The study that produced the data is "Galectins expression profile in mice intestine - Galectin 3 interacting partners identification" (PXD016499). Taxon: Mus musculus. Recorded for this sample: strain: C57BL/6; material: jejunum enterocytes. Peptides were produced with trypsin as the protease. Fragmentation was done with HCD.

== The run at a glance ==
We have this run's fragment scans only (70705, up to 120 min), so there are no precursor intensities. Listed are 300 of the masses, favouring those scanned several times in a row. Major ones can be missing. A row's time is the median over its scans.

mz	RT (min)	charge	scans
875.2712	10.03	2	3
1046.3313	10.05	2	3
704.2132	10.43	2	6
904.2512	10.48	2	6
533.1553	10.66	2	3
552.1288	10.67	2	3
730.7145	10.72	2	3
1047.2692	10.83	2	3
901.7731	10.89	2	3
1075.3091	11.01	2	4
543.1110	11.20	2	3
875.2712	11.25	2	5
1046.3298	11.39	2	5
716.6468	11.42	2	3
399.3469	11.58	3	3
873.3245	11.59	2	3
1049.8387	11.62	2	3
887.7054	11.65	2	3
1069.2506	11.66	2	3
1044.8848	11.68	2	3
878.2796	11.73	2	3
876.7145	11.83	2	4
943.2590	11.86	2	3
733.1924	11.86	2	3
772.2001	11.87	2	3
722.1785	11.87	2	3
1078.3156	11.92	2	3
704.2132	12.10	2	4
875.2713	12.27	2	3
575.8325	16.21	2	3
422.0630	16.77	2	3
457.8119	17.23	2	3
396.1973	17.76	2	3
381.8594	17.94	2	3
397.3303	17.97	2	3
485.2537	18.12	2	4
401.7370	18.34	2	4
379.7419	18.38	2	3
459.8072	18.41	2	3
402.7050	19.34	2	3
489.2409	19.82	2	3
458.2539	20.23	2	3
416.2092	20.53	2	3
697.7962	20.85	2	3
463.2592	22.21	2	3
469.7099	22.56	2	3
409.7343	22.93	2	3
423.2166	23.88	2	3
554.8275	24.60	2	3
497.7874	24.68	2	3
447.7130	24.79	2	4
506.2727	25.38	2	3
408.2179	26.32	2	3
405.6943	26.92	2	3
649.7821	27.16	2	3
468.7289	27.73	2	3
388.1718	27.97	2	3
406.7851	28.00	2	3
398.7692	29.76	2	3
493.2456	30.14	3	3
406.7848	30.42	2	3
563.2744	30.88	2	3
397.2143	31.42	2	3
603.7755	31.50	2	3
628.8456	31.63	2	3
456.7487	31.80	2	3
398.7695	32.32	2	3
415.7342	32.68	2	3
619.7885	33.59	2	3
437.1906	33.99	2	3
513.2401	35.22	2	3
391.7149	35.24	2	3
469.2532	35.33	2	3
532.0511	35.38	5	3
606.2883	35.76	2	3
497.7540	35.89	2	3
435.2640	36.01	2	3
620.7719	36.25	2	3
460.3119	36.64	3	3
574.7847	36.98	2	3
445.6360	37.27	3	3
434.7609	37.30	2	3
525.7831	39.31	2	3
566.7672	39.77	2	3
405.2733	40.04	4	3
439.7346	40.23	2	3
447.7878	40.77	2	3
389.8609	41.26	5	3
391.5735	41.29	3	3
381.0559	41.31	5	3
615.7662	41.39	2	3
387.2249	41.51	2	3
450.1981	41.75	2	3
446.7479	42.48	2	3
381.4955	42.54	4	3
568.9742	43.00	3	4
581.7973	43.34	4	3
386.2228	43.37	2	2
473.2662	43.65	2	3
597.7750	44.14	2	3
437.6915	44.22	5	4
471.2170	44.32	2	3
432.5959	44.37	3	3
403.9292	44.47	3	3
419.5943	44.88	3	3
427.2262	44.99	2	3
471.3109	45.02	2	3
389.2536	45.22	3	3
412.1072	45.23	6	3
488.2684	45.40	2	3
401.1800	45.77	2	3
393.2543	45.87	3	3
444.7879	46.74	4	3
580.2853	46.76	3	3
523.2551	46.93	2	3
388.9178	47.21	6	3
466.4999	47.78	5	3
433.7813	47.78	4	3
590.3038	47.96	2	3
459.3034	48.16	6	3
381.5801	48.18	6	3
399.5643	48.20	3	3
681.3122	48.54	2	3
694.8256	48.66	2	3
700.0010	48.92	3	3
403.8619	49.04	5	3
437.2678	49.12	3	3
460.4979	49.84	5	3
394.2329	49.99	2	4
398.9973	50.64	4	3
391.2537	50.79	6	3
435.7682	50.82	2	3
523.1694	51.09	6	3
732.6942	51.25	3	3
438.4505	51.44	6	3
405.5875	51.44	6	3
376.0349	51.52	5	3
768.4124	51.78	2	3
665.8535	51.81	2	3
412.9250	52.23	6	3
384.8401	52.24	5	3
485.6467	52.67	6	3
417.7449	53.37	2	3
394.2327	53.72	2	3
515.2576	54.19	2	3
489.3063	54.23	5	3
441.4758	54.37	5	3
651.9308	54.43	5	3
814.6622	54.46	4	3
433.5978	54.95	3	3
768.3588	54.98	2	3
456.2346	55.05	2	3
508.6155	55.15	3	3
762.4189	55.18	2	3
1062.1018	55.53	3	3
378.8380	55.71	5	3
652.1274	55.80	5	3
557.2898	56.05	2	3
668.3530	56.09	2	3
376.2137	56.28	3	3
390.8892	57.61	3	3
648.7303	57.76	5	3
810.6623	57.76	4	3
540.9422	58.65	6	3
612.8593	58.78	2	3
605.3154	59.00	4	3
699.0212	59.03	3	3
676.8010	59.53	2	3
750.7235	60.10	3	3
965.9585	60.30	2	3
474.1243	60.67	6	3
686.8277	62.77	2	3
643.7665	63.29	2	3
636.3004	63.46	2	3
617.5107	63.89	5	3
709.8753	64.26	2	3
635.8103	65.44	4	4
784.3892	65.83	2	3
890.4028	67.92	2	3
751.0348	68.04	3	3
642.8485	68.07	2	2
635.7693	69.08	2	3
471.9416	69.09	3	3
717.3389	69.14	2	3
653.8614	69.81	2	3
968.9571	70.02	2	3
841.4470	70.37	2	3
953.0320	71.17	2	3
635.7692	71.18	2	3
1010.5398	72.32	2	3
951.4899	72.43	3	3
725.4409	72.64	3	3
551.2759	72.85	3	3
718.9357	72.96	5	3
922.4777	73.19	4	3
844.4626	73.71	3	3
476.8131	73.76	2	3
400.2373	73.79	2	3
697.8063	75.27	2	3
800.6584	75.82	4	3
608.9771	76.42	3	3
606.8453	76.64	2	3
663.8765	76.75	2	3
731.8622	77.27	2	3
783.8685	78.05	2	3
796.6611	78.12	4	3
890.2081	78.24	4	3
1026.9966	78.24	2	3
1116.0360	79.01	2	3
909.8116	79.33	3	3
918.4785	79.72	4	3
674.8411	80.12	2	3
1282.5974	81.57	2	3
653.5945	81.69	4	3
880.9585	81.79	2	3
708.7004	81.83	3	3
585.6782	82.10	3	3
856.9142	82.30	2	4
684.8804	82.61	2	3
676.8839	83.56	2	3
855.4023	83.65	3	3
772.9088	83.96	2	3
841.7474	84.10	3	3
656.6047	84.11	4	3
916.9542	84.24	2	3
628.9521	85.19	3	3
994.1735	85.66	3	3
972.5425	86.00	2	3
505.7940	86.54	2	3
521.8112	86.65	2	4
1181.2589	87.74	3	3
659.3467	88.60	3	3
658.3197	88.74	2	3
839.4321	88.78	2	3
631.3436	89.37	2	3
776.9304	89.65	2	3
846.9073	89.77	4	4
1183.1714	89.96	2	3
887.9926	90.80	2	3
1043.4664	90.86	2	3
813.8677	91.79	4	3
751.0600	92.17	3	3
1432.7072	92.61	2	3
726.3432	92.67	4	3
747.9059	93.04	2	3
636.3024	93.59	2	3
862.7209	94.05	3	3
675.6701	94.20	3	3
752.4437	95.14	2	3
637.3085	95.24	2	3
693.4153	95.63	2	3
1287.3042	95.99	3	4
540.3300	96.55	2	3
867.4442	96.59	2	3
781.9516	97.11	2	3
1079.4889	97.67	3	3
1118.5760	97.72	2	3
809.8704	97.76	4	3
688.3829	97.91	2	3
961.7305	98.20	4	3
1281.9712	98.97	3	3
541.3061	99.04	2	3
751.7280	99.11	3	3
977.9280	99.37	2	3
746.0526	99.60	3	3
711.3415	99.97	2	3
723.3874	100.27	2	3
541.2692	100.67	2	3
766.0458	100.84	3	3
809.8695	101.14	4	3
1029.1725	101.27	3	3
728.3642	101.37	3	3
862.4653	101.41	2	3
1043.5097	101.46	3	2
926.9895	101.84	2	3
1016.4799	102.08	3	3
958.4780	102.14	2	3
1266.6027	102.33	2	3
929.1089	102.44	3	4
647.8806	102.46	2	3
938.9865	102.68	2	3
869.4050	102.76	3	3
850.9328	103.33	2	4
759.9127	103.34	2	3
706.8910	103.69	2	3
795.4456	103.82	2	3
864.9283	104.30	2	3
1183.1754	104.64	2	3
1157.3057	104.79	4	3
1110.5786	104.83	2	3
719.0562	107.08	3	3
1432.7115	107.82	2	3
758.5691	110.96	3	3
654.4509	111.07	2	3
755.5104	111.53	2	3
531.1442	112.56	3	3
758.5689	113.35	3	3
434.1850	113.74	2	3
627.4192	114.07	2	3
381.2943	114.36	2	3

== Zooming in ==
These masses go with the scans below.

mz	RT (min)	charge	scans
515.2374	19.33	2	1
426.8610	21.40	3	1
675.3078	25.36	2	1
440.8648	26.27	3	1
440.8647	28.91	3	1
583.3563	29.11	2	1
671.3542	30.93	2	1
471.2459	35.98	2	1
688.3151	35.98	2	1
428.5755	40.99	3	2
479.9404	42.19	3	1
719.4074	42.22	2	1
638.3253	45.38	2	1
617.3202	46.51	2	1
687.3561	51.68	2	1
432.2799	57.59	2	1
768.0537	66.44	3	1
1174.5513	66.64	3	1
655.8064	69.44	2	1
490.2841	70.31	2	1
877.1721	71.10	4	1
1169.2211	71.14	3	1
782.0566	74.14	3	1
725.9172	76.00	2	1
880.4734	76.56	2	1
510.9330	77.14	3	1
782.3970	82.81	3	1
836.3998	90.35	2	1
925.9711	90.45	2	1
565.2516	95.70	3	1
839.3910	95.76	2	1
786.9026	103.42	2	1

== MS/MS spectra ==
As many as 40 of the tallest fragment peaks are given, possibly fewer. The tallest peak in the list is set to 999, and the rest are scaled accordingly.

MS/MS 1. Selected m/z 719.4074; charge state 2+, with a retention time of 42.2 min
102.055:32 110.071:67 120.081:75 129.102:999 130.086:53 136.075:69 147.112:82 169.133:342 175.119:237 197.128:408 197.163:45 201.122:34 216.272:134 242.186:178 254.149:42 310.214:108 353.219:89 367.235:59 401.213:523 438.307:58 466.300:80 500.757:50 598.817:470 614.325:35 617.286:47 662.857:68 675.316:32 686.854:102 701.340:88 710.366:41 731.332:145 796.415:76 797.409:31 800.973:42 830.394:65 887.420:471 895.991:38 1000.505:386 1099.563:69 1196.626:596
First choice: LKPVIGVNTDPER
Reliability: high
Lower-ranked matches: nothing close
What each peak is:
102.055 immonium E
169.133 internal-PV-CO
175.119 y(1)
197.128 internal-PV
242.186 b(2)
310.214 internal-PVI
367.235 internal-PVIG
401.213 y(3)
438.307 b(4)
466.300 internal-PVIGV
500.757 y(9)²⁺
598.817 y(11)²⁺
617.286 y(5)
662.857 y(12)²⁺
731.332 y(6)
830.394 y(7)
887.420 y(8)
1000.505 y(9)
1099.563 y(10)
1196.626 y(11)

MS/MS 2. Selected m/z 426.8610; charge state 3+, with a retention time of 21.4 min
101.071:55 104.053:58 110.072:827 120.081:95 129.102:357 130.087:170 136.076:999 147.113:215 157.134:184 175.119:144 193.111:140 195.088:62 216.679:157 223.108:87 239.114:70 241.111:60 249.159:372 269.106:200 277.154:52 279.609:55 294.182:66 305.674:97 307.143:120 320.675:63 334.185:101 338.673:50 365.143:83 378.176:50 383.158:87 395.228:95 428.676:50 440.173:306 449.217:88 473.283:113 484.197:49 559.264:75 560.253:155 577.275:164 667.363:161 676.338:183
First choice: HMNGYGSHTFK
Reliability: high
Lower-ranked matches: nothing close
What each peak is:
104.053 immonium M
110.072 immonium H
120.081 immonium F
129.102 y(1)-H2O
130.087 y(1)-NH3
136.076 immonium Y
147.113 y(1)
239.114 internal-HT
241.111 a(2)
269.106 b(2)
277.154 y(2)-NH3
294.182 y(2)
338.673 y(6)²⁺
365.143 b(3)-H2O
395.228 y(3)
440.173 b(4)
484.197 b(9)-H2O²⁺
676.338 y(6)

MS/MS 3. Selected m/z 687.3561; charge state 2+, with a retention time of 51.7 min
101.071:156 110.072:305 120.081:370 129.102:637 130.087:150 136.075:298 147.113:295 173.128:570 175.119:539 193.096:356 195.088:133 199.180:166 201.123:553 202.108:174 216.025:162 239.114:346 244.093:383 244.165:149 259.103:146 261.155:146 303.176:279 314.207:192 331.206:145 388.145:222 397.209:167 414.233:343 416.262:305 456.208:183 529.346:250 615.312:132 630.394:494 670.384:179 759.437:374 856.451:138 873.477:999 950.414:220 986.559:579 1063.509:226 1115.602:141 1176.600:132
First choice: GSNELNETLLQR
Reliability: high
Lower-ranked matches: nothing close
What each peak is:
101.071 immonium Q
175.119 y(1)
259.103 b(3)
303.176 y(2)
388.145 b(4)
416.262 y(3)
529.346 y(4)
630.394 y(5)
759.437 y(6)
856.451 y(7)-NH3
873.477 y(7)
986.559 y(8)
1115.602 y(9)

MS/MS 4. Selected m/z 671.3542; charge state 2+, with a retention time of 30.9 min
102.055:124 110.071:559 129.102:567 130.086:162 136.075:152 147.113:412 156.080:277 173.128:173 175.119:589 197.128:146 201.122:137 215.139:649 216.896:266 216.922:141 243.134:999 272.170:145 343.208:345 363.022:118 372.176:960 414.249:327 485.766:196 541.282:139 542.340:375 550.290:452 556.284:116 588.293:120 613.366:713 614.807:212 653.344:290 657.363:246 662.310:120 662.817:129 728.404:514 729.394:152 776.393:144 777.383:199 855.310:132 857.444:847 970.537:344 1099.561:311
First choice: LEEIEADKAPAR
Reliability: high
Lower-ranked matches: nothing close
What each peak is:
102.055 immonium E
175.119 y(1)
215.139 a(2)
243.134 b(2)
343.208 y(3)
372.176 b(3)
414.249 y(4)
485.766 y(9)²⁺
541.282 y(10)-H2O²⁺
542.340 y(5)
550.290 y(10)²⁺
614.807 y(11)²⁺
657.363 y(6)
728.404 y(7)
857.444 y(8)
970.537 y(9)
1099.561 y(10)

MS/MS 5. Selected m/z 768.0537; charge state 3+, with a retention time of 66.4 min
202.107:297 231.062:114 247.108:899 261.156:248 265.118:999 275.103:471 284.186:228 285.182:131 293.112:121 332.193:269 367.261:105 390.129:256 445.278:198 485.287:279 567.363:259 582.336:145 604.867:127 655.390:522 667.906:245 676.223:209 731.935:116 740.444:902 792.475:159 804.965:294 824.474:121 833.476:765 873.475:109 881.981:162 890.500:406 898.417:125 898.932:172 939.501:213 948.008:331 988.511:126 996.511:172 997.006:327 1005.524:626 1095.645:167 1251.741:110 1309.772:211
First choice: EYDDNGEGITIFRPLHLANK
Reliability: high
Lower-ranked matches: nothing close
What each peak is:
231.062 internal-DD
261.156 y(2)
265.118 a(2)
275.103 b(2)-H2O
293.112 b(2)
332.193 y(3)
390.129 b(3)-H2O
445.278 y(4)
582.336 y(5)
604.867 y(10)²⁺
655.390 y(11)²⁺
676.223 b(6)-H2O
731.935 y(13)-NH3²⁺
740.444 y(13)²⁺
792.475 y(7)
804.965 y(14)²⁺
824.474 y(15)-H2O²⁺
833.476 y(15)²⁺
881.981 y(16)-NH3²⁺
890.500 y(16)²⁺
939.501 y(17)-NH3²⁺
948.008 y(17)²⁺
996.511 y(18)-H2O²⁺
997.006 y(18)-NH3²⁺
1005.524 y(18)²⁺
1095.645 y(9)
1309.772 y(11)

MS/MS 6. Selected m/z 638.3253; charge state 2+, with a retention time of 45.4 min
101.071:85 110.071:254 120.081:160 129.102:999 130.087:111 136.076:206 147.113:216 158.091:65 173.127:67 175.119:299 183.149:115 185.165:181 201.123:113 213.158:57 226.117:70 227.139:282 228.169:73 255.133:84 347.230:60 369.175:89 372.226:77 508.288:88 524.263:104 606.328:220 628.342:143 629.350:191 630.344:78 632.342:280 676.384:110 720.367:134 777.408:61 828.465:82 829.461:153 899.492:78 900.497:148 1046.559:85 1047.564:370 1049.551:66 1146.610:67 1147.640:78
First choice: [+26.0157]-DLNM[+15.9949]KPGMSLK
Reliability: medium
Lower-ranked matches: nothing close
What each peak is:
129.102 y(1)-H2O
130.087 y(1)-NH3
147.113 y(1)
227.139 a(2)
255.133 b(2)
347.230 y(3)
369.175 b(3)
606.328 p-CH4SO²⁺
632.342 y(6)

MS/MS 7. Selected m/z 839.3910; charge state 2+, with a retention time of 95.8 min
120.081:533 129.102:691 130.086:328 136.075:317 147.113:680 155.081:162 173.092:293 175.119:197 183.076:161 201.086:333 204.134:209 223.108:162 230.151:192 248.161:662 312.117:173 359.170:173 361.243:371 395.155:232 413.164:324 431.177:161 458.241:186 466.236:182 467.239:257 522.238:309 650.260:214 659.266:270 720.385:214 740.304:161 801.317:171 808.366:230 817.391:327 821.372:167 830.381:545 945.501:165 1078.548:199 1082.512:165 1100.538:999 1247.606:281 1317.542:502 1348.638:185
First choice: EAETFPFNPFDLTK with a sodium ion in place of a proton (+21.982 Da) (unlocalised)
Reliability: fairly high
Lower-ranked matches: nothing close
What each peak is:
120.081 immonium F
129.102 y(1)-H2O
130.086 y(1)-NH3
147.113 y(1)
173.092 a(2)
183.076 b(2)-H2O
201.086 b(2)
230.151 y(2)-H2O
248.161 y(2)
312.117 b(3)-H2O
359.170 internal-PFN
361.243 y(3)
413.164 b(4)-H2O
431.177 b(4)
740.304 internal-PFNPFD[+21.9819]
830.381 p-H2O²⁺
1100.538 y(9)
1247.606 y(10)
1317.542 b(11)

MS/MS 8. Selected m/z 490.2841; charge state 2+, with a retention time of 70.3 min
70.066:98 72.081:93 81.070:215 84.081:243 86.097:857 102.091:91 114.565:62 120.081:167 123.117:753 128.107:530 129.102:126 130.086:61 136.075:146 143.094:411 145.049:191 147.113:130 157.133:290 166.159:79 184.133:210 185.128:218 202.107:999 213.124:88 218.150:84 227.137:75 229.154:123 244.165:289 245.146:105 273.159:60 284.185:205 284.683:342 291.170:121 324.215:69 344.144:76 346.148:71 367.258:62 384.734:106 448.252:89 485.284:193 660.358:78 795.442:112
First choice: IASFLGFPK
Reliability: high
Lower-ranked matches: nothing close
What each peak is:
70.066 immonium P
84.081 immonium K-NH3
86.097 immonium L/I
120.081 immonium F
129.102 y(1)-H2O
130.086 y(1)-NH3
147.113 y(1)
157.133 a(2)
185.128 b(2)
227.137 y(2)-NH3
244.165 y(2)
448.252 y(4)
795.442 y(7)

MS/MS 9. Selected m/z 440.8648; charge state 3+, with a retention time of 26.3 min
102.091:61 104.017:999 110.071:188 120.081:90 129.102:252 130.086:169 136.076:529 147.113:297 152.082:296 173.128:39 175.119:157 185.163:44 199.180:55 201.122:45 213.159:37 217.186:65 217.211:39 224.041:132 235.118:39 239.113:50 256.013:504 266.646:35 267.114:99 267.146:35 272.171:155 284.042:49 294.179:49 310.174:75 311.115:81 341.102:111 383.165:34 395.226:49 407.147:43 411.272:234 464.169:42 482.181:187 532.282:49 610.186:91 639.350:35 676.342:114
Compared with scan 2, this peptide measures about 42.01 Da heavier. The peaks in common include scan 2's y(1), y(2), y(3) and y(6). Shifted by that mass: scan 2's b(2) to 311.115, b(4) to 482.181.
First choice: [+26.0157]-HM[+15.9949]NGYGSHTFK
Reliability: medium
Lower-ranked matches: [+26.0157]-H[+15.9949]MNGYGSHTFK, very low
What each peak is under the best match:
110.071 immonium H
120.081 immonium F
129.102 y(1)-H2O
130.086 y(1)-NH3
136.076 immonium Y
147.113 y(1)
266.646 y(4)²⁺
294.179 y(2)
311.115 b(2)
383.165 internal-GSHT
395.226 y(3)
407.147 b(3)-H2O
464.169 b(4)-H2O
482.181 b(4)
532.282 y(4)
676.342 y(6)

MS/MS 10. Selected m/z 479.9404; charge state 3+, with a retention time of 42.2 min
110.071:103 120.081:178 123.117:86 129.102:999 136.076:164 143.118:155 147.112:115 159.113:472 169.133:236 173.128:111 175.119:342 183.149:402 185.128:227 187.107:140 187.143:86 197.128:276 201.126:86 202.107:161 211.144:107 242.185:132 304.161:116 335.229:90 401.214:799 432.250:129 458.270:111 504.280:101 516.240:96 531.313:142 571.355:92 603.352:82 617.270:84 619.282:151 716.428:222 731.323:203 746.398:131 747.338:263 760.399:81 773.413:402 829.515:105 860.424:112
Same neutral mass as scan 1, at another charge and at about the same time. Shared peaks include scan 1's b(2), y(1) and y(3).
First choice: LKPVIGVNTDPER
Reliability: high
Lower-ranked matches: nothing close
What each peak is:
175.119 y(1)
211.144 b(4)-NH3²⁺
242.185 b(2)
304.161 y(2)
401.214 y(3)
516.240 y(4)

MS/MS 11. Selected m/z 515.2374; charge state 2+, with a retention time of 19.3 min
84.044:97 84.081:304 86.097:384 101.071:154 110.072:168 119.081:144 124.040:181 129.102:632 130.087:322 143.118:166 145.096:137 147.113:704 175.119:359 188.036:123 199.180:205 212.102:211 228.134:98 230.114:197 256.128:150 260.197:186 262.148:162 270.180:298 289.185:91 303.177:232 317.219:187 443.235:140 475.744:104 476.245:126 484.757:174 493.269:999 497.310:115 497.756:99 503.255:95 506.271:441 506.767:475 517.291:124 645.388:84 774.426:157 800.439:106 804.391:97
First choice: GM[+15.9949]GYSTQAAK
Reliability: low
Lower-ranked matches: nothing close
What each peak is:
84.044 immonium Q-NH3
84.081 immonium K-NH3
101.071 immonium Q
129.102 y(1)-H2O
130.087 y(1)-NH3
147.113 y(1)
289.185 y(3)

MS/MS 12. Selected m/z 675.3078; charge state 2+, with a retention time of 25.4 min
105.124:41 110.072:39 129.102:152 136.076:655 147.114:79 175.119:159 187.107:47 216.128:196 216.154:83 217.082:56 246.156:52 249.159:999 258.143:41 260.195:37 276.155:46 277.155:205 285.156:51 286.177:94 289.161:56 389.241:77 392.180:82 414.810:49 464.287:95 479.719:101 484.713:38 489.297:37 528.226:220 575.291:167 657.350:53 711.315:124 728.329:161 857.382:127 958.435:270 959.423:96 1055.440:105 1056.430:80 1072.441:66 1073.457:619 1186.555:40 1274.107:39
First choice: YIDTEH[+15.9949]GGSQAR
Reliability: medium
Lower-ranked matches: nothing close
What each peak is:
110.072 immonium H
136.076 immonium Y
175.119 y(1)
217.082 internal-DT
246.156 y(2)
249.159 a(2)
277.155 b(2)
392.180 b(3)
479.719 y(9)²⁺
528.226 y(10)-H2O²⁺
575.291 y(6)
711.315 y(7)-NH3
857.382 y(8)
958.435 y(9)
1055.440 y(10)-H2O
1056.430 y(10)-NH3
1073.457 y(10)
1186.555 y(11)

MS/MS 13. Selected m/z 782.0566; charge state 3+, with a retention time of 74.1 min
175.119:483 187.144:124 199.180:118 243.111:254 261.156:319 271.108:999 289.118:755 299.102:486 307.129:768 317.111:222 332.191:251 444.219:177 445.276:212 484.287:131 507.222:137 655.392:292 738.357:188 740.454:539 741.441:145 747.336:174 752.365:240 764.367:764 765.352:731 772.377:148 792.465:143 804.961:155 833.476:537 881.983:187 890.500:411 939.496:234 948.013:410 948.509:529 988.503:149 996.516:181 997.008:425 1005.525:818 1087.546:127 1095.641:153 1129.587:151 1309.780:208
Relative to scan 5, this peptide measures about 42.01 Da heavier. Recurring here: scan 5's y(11), y(11)²⁺, y(13)²⁺, y(14)²⁺, y(15)²⁺, y(16)²⁺, y(17)²⁺ and y(18)²⁺.
First choice: [+42.0106]-EYDDNGEGITIFRPLHLANK
Reliability: medium
Lower-ranked matches: nothing close
What each peak is:
261.156 y(2)
307.129 a(2)
317.111 b(2)-H2O
332.191 y(3)
445.276 y(4)
655.392 y(11)²⁺
740.454 y(13)²⁺
792.465 y(7)
804.961 y(14)²⁺
833.476 y(15)²⁺
881.983 y(16)-NH3²⁺
890.500 y(16)²⁺
939.496 y(17)-NH3²⁺
948.013 y(17)²⁺
948.509 y(17)²⁺ iso1
996.516 y(18)-H2O²⁺
997.008 y(18)-NH3²⁺
1005.525 y(18)²⁺
1095.641 y(9)
1309.780 y(11)

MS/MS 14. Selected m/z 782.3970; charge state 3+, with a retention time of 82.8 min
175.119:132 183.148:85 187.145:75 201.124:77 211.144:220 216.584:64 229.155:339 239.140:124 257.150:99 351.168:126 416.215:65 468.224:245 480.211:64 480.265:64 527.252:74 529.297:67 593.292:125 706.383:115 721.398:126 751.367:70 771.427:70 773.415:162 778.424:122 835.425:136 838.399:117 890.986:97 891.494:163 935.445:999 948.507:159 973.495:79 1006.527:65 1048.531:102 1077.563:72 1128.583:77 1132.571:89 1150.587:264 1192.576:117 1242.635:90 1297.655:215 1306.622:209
First choice: HTLQLQGLDSGFIPSVQDFDK
Reliability: high
Lower-ranked matches: nothing close
What each peak is:
183.148 internal-IP-CO
211.144 internal-IP
468.224 y(8)²⁺
480.265 b(4)
721.398 b(6)
751.367 y(6)
778.424 b(7)
838.399 y(7)
891.494 b(8)
935.445 y(8)
1006.527 b(9)
1048.531 y(9)
1132.571 b(11)-H2O
1150.587 b(11)
1297.655 b(12)

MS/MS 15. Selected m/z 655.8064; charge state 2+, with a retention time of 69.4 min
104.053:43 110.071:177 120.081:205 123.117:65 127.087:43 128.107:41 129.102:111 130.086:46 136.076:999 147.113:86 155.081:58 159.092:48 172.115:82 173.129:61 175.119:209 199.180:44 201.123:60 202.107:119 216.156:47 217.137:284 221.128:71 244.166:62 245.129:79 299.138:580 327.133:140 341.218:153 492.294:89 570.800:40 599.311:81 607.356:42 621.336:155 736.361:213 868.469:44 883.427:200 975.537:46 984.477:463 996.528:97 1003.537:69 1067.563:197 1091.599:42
First choice: YYTFDEAFVR
Reliability: high
Lower-ranked matches: nothing close
What each peak is:
120.081 immonium F
136.076 immonium Y
175.119 y(1)
299.138 a(2)
327.133 b(2)
492.294 y(4)
621.336 y(5)
736.361 y(6)
883.427 y(7)
984.477 y(8)

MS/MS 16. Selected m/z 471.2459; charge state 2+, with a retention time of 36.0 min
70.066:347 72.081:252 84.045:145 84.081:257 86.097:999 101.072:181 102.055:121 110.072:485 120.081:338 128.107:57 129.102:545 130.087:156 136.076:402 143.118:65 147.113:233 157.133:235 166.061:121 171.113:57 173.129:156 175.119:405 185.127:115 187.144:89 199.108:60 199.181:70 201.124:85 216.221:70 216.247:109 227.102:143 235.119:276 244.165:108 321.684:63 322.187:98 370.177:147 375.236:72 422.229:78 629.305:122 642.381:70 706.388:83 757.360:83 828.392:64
First choice: IAQGSYFR
Reliability: high
Lower-ranked matches: nothing close
What each peak is:
84.045 immonium Q-NH3
86.097 immonium L/I
101.072 immonium Q
120.081 immonium F
136.076 immonium Y
157.133 a(2)
175.119 y(1)
185.127 b(2)
322.187 y(2)
370.177 y(6)-H2O²⁺
629.305 y(5)
757.360 y(6)
828.392 y(7)

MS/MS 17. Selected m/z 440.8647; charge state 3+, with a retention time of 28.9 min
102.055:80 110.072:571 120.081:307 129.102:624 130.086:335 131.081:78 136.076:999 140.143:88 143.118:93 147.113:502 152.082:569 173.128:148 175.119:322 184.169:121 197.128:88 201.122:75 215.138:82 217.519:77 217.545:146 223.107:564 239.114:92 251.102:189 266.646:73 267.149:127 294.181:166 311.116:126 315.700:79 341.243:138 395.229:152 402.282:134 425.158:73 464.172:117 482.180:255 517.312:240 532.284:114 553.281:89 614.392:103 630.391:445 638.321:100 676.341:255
Relative to scan 2, the neutral mass is about 42.01 Da heavier. Recurring here: that scan's y(1), y(2), y(3) and y(6). Moved by the same mass: that scan's b(2) to 311.116, b(4) to 482.180.
First choice: [+42.0106]-HMNGYGSHTFK
Reliability: fairly high
Lower-ranked matches: nothing close
What each peak is:
110.072 immonium H
120.081 immonium F
129.102 y(1)-H2O
130.086 y(1)-NH3
136.076 immonium Y
147.113 y(1)
152.082 a(1)
239.114 internal-HT
266.646 y(4)²⁺
294.181 y(2)
311.116 b(2)
395.229 y(3)
425.158 b(3)
464.172 b(4)-H2O
482.180 b(4)
532.284 y(4)
676.341 y(6)

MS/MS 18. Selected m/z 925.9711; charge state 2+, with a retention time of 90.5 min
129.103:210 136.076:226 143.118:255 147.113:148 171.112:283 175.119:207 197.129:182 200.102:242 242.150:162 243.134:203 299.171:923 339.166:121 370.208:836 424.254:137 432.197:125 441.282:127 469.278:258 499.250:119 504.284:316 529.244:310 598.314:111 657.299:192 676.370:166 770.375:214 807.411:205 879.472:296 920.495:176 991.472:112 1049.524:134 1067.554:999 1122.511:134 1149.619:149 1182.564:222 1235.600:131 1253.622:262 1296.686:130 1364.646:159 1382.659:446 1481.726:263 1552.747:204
First choice: GLQAVEADPSLLQHMLE
Reliability: high
Lower-ranked matches: nothing close
What each peak is:
143.118 a(2)
171.112 b(2)
200.102 internal-QA
242.150 internal-LQ
243.134 y(2)-H2O
299.171 b(3)
370.208 b(4)
441.282 a(5)
469.278 b(5)
529.244 y(4)
598.314 b(6)
657.299 y(5)
770.375 y(6)
1067.554 y(9)
1235.600 y(11)-H2O
1253.622 y(11)
1364.646 y(12)-H2O
1382.659 y(12)
1481.726 y(13)
1552.747 y(14)

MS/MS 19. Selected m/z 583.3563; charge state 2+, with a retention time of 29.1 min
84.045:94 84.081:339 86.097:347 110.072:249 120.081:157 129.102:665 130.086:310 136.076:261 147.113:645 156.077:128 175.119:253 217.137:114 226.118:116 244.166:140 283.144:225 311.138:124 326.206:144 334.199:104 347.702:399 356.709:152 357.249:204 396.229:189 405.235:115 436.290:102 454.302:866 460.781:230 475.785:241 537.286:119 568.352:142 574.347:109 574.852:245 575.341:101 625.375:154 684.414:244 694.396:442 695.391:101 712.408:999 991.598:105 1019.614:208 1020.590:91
First choice: RLVAQGSPPLK
Reliability: high
Lower-ranked matches: nothing close
What each peak is:
84.045 immonium Q-NH3
84.081 immonium K-NH3
86.097 immonium L/I
129.102 y(1)-H2O
130.086 y(1)-NH3
147.113 y(1)
347.702 b(7)-H2O²⁺
356.709 b(7)²⁺
357.249 y(3)
396.229 b(8)-H2O²⁺
405.235 b(8)²⁺
436.290 y(4)-H2O
454.302 y(4)
568.352 b(5)
574.347 p-H2O²⁺
625.375 b(6)
684.414 a(7)
694.396 b(7)-H2O
712.408 b(7)
991.598 y(10)-H2O

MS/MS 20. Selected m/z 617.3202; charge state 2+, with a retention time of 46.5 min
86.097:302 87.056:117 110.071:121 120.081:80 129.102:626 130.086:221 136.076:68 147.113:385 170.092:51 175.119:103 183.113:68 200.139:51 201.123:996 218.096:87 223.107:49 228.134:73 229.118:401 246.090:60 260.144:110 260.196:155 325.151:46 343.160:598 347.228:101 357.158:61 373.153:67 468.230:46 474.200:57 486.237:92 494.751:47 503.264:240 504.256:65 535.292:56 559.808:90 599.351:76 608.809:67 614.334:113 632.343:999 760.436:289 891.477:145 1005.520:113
First choice: DLNMKPGMSLK
Reliability: high
Lower-ranked matches: nothing close
What each peak is:
86.097 immonium L/I
87.056 immonium N
129.102 y(1)-H2O
130.086 y(1)-NH3
147.113 y(1)
200.139 internal-LN-CO
201.123 a(2)
218.096 internal-NM-CO
228.134 internal-LN
229.118 b(2)
246.090 internal-NM
260.144 internal-MK
260.196 y(2)
325.151 b(3)-H2O
343.160 b(3)
347.228 y(3)
373.153 internal-PGMS
474.200 b(4)
486.237 internal-PGMSL
494.751 y(9)-NH3²⁺
503.264 y(9)²⁺
535.292 y(5)
559.808 y(10)²⁺
608.809 p-NH3²⁺
614.334 y(6)-H2O
632.343 y(6)
760.436 y(7)
891.477 y(8)
1005.520 y(9)

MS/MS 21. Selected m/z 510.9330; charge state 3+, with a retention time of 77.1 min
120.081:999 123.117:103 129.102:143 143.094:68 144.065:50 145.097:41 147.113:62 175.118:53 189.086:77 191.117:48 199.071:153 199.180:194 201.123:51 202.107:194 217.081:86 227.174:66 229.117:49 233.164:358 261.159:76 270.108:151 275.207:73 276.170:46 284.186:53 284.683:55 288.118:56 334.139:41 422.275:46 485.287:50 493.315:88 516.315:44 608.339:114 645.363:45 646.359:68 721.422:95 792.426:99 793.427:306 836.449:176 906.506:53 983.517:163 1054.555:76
First choice: FLDTAFDLDAFKK
Reliability: high
Lower-ranked matches: nothing close
What each peak is:
120.081 immonium F
129.102 y(1)-H2O
147.113 y(1)
189.086 internal-DT-CO
199.071 internal-DT-H2O
201.123 internal-LD-CO
217.081 internal-DT
229.117 internal-LD
233.164 a(2)
261.159 b(2)
270.108 internal-DTA-H2O
275.207 y(2)
276.170 internal-FK
288.118 internal-DTA
334.139 internal-AFD
422.275 y(3)
493.315 y(4)
608.339 y(5)
721.422 y(6)
836.449 y(7)
983.517 y(8)
1054.555 y(9)

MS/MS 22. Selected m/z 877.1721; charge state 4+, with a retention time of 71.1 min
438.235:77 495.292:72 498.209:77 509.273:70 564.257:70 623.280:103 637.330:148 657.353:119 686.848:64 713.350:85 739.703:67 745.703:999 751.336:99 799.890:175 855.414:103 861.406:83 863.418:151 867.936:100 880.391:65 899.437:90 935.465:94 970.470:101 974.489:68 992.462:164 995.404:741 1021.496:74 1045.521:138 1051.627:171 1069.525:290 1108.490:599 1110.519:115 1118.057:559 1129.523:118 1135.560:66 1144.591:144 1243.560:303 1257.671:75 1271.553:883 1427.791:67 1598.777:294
First choice: RSESYQEDIYPPTAAAQPSLTAHEWLSGMNR
Reliability: fairly high
Lower-ranked matches: nothing close
What each peak is:
438.235 internal-PPTAA
498.209 b(8)²⁺
509.273 internal-PPTAAA
564.257 y(5)
623.280 b(5)
713.350 y(20)³⁺
745.703 y(21)³⁺
751.336 b(6)
799.890 y(14)²⁺
855.414 y(15)-NH3²⁺
863.418 y(7)
899.437 y(16)²⁺
970.470 y(18)²⁺
992.462 y(8)
995.404 b(8)
1069.525 y(20)²⁺
1108.490 b(9)
1118.057 y(21)²⁺
1129.523 y(9)
1243.560 a(10)
1271.553 b(10)
1598.777 y(14)

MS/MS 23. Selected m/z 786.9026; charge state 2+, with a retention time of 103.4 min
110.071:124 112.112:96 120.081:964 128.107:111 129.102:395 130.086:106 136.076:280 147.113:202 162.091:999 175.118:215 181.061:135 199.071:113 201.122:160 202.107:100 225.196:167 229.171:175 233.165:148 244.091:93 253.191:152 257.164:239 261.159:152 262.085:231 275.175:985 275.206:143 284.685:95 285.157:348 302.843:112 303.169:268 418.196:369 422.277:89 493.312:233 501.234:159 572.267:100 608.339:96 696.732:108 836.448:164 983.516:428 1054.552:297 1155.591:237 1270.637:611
Relative to scan 21, this peptide measures about 42.01 Da heavier. Shared peaks include that scan's y(1), y(2), y(3), y(4), y(5), y(7), y(8) and y(9). Shifted by that mass: scan 21's b(2) to 303.169.
First choice: [+42.0106]-FLDTAFDLDAFKK
Reliability: fairly high
Lower-ranked matches: nothing close
What each peak is:
120.081 immonium F
129.102 y(1)-H2O
130.086 y(1)-NH3
147.113 y(1)
162.091 a(1)
275.175 a(2)
275.206 y(2)
285.157 b(2)-H2O
303.169 b(2)
418.196 b(3)
422.277 y(3)
493.312 y(4)
501.234 b(4)-H2O
572.267 b(5)-H2O
608.339 y(5)
836.448 y(7)
983.516 y(8)
1054.552 y(9)
1155.591 y(10)
1270.637 y(11)

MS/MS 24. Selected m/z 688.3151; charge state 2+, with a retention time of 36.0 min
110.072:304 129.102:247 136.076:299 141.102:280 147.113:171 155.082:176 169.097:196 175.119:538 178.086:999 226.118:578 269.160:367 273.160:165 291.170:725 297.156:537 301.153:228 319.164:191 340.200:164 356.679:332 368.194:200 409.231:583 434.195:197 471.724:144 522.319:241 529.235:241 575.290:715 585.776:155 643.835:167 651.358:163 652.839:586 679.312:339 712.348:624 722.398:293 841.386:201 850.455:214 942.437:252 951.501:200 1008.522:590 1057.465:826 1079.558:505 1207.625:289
First choice: [+42.0106]-YIDTEHGGSQAR
Reliability: medium
Lower-ranked matches: nothing close
What each peak is:
110.072 immonium H
136.076 immonium Y
175.119 y(1)
178.086 a(1)
291.170 a(2)
301.153 b(2)-H2O
319.164 b(2)
356.679 y(7)²⁺
434.195 b(3)
471.724 y(9)²⁺
529.235 y(10)²⁺
575.290 y(6)
585.776 y(11)²⁺
679.312 p-H2O²⁺
712.348 y(7)
841.386 y(8)
942.437 y(9)
1057.465 y(10)

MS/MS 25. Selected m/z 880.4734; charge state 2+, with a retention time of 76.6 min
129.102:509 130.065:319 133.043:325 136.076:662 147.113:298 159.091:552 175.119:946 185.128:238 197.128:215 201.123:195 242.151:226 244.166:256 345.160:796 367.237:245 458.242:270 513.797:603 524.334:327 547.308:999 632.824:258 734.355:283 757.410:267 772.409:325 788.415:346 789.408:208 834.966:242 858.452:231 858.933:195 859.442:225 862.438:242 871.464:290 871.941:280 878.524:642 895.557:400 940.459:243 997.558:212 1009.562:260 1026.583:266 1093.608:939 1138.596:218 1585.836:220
First choice: ALC[+57.0215]LFEMPTGVPLRR
Reliability: fairly high
Lower-ranked matches: nothing close
What each peak is:
133.043 immonium C(cam)
175.119 y(1)
185.128 b(2)
197.128 internal-VP
345.160 b(3)
367.237 internal-GVPL
458.242 b(4)
513.797 y(9)²⁺
524.334 y(4)-NH3
734.355 b(6)
788.415 y(13)²⁺
871.464 p-H2O²⁺
878.524 y(8)-NH3
895.557 y(8)
1009.562 y(9)-NH3
1026.583 y(9)
1138.596 y(10)-NH3
1585.836 b(14)

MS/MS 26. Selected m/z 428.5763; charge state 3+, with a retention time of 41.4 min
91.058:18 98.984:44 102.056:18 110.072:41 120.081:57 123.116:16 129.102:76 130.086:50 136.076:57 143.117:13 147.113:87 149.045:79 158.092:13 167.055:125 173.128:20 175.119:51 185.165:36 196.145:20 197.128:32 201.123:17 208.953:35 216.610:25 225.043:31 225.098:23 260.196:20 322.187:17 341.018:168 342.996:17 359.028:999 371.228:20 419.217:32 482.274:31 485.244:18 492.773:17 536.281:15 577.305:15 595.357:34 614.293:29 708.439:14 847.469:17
First choice: VLSHNLC[+57.0215]TVLK
Reliability: fairly high
Lower-ranked matches: nothing close
What each peak is:
110.072 immonium H
129.102 y(1)-H2O
130.086 y(1)-NH3
147.113 y(1)
185.165 a(2)
260.196 y(2)
492.773 y(8)²⁺
536.281 y(9)²⁺
847.469 y(7)

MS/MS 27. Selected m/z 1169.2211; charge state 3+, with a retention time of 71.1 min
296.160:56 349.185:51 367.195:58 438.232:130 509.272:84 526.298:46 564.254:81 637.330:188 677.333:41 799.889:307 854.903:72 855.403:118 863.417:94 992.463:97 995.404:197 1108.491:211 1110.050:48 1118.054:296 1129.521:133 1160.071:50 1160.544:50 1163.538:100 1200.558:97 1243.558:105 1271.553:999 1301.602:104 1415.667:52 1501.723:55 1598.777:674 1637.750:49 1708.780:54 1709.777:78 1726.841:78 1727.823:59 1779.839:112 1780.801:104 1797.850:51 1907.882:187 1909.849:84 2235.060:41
Same neutral mass as scan 22, at another charge and at about the same time. Recurring here: that scan's b(10), y(5), y(7), y(8), y(9), y(14), y(14)²⁺ and y(21)²⁺.
First choice: RSESYQEDIYPPTAAAQPSLTAHEWLSGMNR
Reliability: high
Lower-ranked matches: nothing close
What each peak is:
296.160 internal-PPT
367.195 internal-PPTA
438.232 internal-PPTAA
509.272 internal-PPTAAA
564.254 y(5)
677.333 y(6)
799.889 y(14)²⁺
854.903 b(15)²⁺
855.403 y(15)-NH3²⁺
863.417 y(7)
992.463 y(8)
995.404 b(8)
1108.491 b(9)
1118.054 y(21)²⁺
1129.521 y(9)
1163.538 p-NH3³⁺
1200.558 y(10)
1243.558 a(10)
1271.553 b(10)
1301.602 y(11)
1501.723 y(13)
1598.777 y(14)
1637.750 b(14)
1708.780 b(15)
1709.777 b(15) iso1
1726.841 y(15)
1779.839 b(16)
1797.850 y(16)
1907.882 b(17)

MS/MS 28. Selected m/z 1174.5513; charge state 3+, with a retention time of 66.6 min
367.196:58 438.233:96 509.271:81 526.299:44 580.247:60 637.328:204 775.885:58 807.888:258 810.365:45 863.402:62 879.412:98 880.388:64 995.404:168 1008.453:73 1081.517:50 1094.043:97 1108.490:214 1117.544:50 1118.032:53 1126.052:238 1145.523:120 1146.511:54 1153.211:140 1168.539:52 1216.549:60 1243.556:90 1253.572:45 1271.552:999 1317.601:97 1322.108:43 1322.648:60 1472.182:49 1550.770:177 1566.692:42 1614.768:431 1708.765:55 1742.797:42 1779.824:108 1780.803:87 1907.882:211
Compared with scan 22, this peptide measures about 15.97 Da heavier. The peaks in common include that scan's b(8), b(9) and b(10). Moved by the same mass, divided by the ion's charge: that scan's y(8) to 1008.453, y(14) to 1614.768, y(14)²⁺ to 807.888, y(21)²⁺ to 1126.052.
First choice: RSESYQEDIYPPTAAAQPSLTAHEWLSGM[+15.9949]NR
Reliability: fairly high
Lower-ranked matches: nothing close
What each peak is:
367.196 internal-PPTA
438.233 internal-PPTAA
509.271 internal-PPTAAA
580.247 y(5)
775.885 y(14)-CH4SO²⁺
807.888 y(14)²⁺
810.365 b(14)-H2O²⁺
863.402 y(15)-NH3²⁺
879.412 y(7)
880.388 b(7)
995.404 b(8)
1008.453 y(8)
1081.517 y(9)-CH4SO
1094.043 b(20)-H2O²⁺
1108.490 b(9)
1117.544 y(21)-NH3²⁺
1126.052 y(21)²⁺
1145.523 y(9)
1153.211 p-CH4SO³⁺
1168.539 p-H2O³⁺
1216.549 y(10)
1243.556 a(10)
1271.552 b(10)
1317.601 y(11)
1322.108 b(24)²⁺
1550.770 y(14)-CH4SO
1566.692 b(13)
1614.768 y(14)
1708.765 b(15)
1742.797 y(15)
1779.824 b(16)
1907.882 b(17)

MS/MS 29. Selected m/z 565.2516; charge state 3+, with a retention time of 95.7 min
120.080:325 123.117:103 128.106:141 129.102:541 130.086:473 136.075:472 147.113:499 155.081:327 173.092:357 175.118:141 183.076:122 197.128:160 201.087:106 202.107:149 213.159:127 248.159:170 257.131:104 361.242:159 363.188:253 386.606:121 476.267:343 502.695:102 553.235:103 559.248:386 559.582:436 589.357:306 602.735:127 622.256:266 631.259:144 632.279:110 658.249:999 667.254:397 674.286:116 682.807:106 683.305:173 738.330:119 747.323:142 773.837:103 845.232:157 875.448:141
First choice: EAETFPFNPFDLTK, carrying a calcium ion in place of two protons (+37.947 Da) at an undetermined site
Reliability: low
Lower-ranked matches: nothing close
What each peak is:
120.080 immonium F
129.102 y(1)-H2O
130.086 y(1)-NH3
147.113 y(1)
173.092 a(2)
183.076 b(2)-H2O
201.087 b(2)
248.159 y(2)
361.242 y(3)
559.248 p-H2O³⁺
559.582 p-NH3³⁺
632.279 y(10)²⁺
674.286 y(11)-NH3²⁺
682.807 y(11)²⁺
683.305 y(11)²⁺ iso1
738.330 y(12)-H2O²⁺
747.323 y(12)²⁺
773.837 y(13)-H2O²⁺

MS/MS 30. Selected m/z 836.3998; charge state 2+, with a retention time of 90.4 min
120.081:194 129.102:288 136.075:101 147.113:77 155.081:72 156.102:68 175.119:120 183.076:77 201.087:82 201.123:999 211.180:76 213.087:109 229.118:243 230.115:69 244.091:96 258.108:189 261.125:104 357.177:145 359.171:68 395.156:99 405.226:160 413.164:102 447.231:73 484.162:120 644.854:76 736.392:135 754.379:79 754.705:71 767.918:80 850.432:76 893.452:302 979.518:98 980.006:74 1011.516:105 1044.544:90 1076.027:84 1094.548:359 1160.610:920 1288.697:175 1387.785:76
First choice: EAETFPFNP[+15.9949]FDLTK
Reliability: very low
Lower-ranked matches: nothing close
What each peak is:
120.081 immonium F
129.102 y(1)-H2O
147.113 y(1)
183.076 b(2)-H2O
201.087 b(2)
413.164 b(4)-H2O
736.392 y(6)
850.432 y(7)
1094.548 y(9)

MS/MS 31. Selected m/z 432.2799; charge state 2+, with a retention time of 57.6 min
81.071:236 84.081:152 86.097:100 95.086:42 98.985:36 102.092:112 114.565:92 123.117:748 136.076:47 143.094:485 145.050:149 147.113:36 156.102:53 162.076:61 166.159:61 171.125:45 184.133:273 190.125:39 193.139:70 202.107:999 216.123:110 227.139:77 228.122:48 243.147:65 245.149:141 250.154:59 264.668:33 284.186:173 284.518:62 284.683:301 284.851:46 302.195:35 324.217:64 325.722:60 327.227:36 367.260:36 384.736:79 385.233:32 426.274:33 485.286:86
First choice: unassigned

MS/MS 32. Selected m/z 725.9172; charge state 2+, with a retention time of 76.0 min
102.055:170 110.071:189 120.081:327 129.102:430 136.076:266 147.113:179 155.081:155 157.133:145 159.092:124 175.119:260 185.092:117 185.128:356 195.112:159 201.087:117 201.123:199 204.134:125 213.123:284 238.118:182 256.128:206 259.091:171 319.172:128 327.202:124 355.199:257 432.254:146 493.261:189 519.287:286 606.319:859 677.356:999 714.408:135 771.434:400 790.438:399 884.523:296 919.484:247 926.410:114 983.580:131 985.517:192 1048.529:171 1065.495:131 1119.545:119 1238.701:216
First choice: [+42.0106]-VAPSAVLGPNVSIGK
Reliability: fairly high
Lower-ranked matches: nothing close
What each peak is:
129.102 y(1)-H2O
147.113 y(1)
185.128 a(2)
195.112 b(2)-H2O
204.134 y(2)
213.123 b(2)
238.118 internal-APS-H2O
256.128 internal-APS
355.199 internal-PSAV
714.408 y(7)
771.434 y(8)
884.523 y(9)
983.580 y(10)
1238.701 y(13)

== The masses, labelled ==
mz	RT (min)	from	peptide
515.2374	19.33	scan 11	GM[+15.9949]GYSTQAAK (uncertain)
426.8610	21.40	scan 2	HMNGYGSHTFK
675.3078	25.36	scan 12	YIDTEH[+15.9949]GGSQAR (uncertain)
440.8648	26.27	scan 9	[+26.0157]-HM[+15.9949]NGYGSHTFK (site uncertain)
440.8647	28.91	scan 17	[+42.0106]-HMNGYGSHTFK
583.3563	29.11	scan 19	RLVAQGSPPLK
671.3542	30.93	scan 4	LEEIEADKAPAR
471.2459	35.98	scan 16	IAQGSYFR
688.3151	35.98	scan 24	[+42.0106]-YIDTEHGGSQAR (uncertain)
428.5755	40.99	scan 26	VLSHNLC[+57.0215]TVLK
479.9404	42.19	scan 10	LKPVIGVNTDPER
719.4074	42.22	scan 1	LKPVIGVNTDPER
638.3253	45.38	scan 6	[+26.0157]-DLNM[+15.9949]KPGMSLK (uncertain)
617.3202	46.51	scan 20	DLNMKPGMSLK
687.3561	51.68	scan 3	GSNELNETLLQR
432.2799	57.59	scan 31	unknown
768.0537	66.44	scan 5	EYDDNGEGITIFRPLHLANK
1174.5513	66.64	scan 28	RSESYQEDIYPPTAAAQPSLTAHEWLSGM[+15.9949]NR
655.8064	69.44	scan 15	YYTFDEAFVR
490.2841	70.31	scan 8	IASFLGFPK
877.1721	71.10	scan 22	RSESYQEDIYPPTAAAQPSLTAHEWLSGMNR
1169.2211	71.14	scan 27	RSESYQEDIYPPTAAAQPSLTAHEWLSGMNR
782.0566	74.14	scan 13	[+42.0106]-EYDDNGEGITIFRPLHLANK (uncertain)
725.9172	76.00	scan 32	[+42.0106]-VAPSAVLGPNVSIGK
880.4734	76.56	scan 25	ALC[+57.0215]LFEMPTGVPLRR
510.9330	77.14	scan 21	FLDTAFDLDAFKK
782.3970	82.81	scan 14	HTLQLQGLDSGFIPSVQDFDK
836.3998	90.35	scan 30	EAETFPFNP[+15.9949]FDLTK (only a guess)
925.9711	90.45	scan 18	GLQAVEADPSLLQHMLE
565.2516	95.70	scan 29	EAETFPFNPFDLTK, carrying a calcium ion in place of two protons (+37.947 Da) at an undetermined site (only a guess)
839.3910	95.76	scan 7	EAETFPFNPFDLTK + a sodium ion in place of a proton (+21.982 Da) (site open)
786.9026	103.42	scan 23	[+42.0106]-FLDTAFDLDAFKK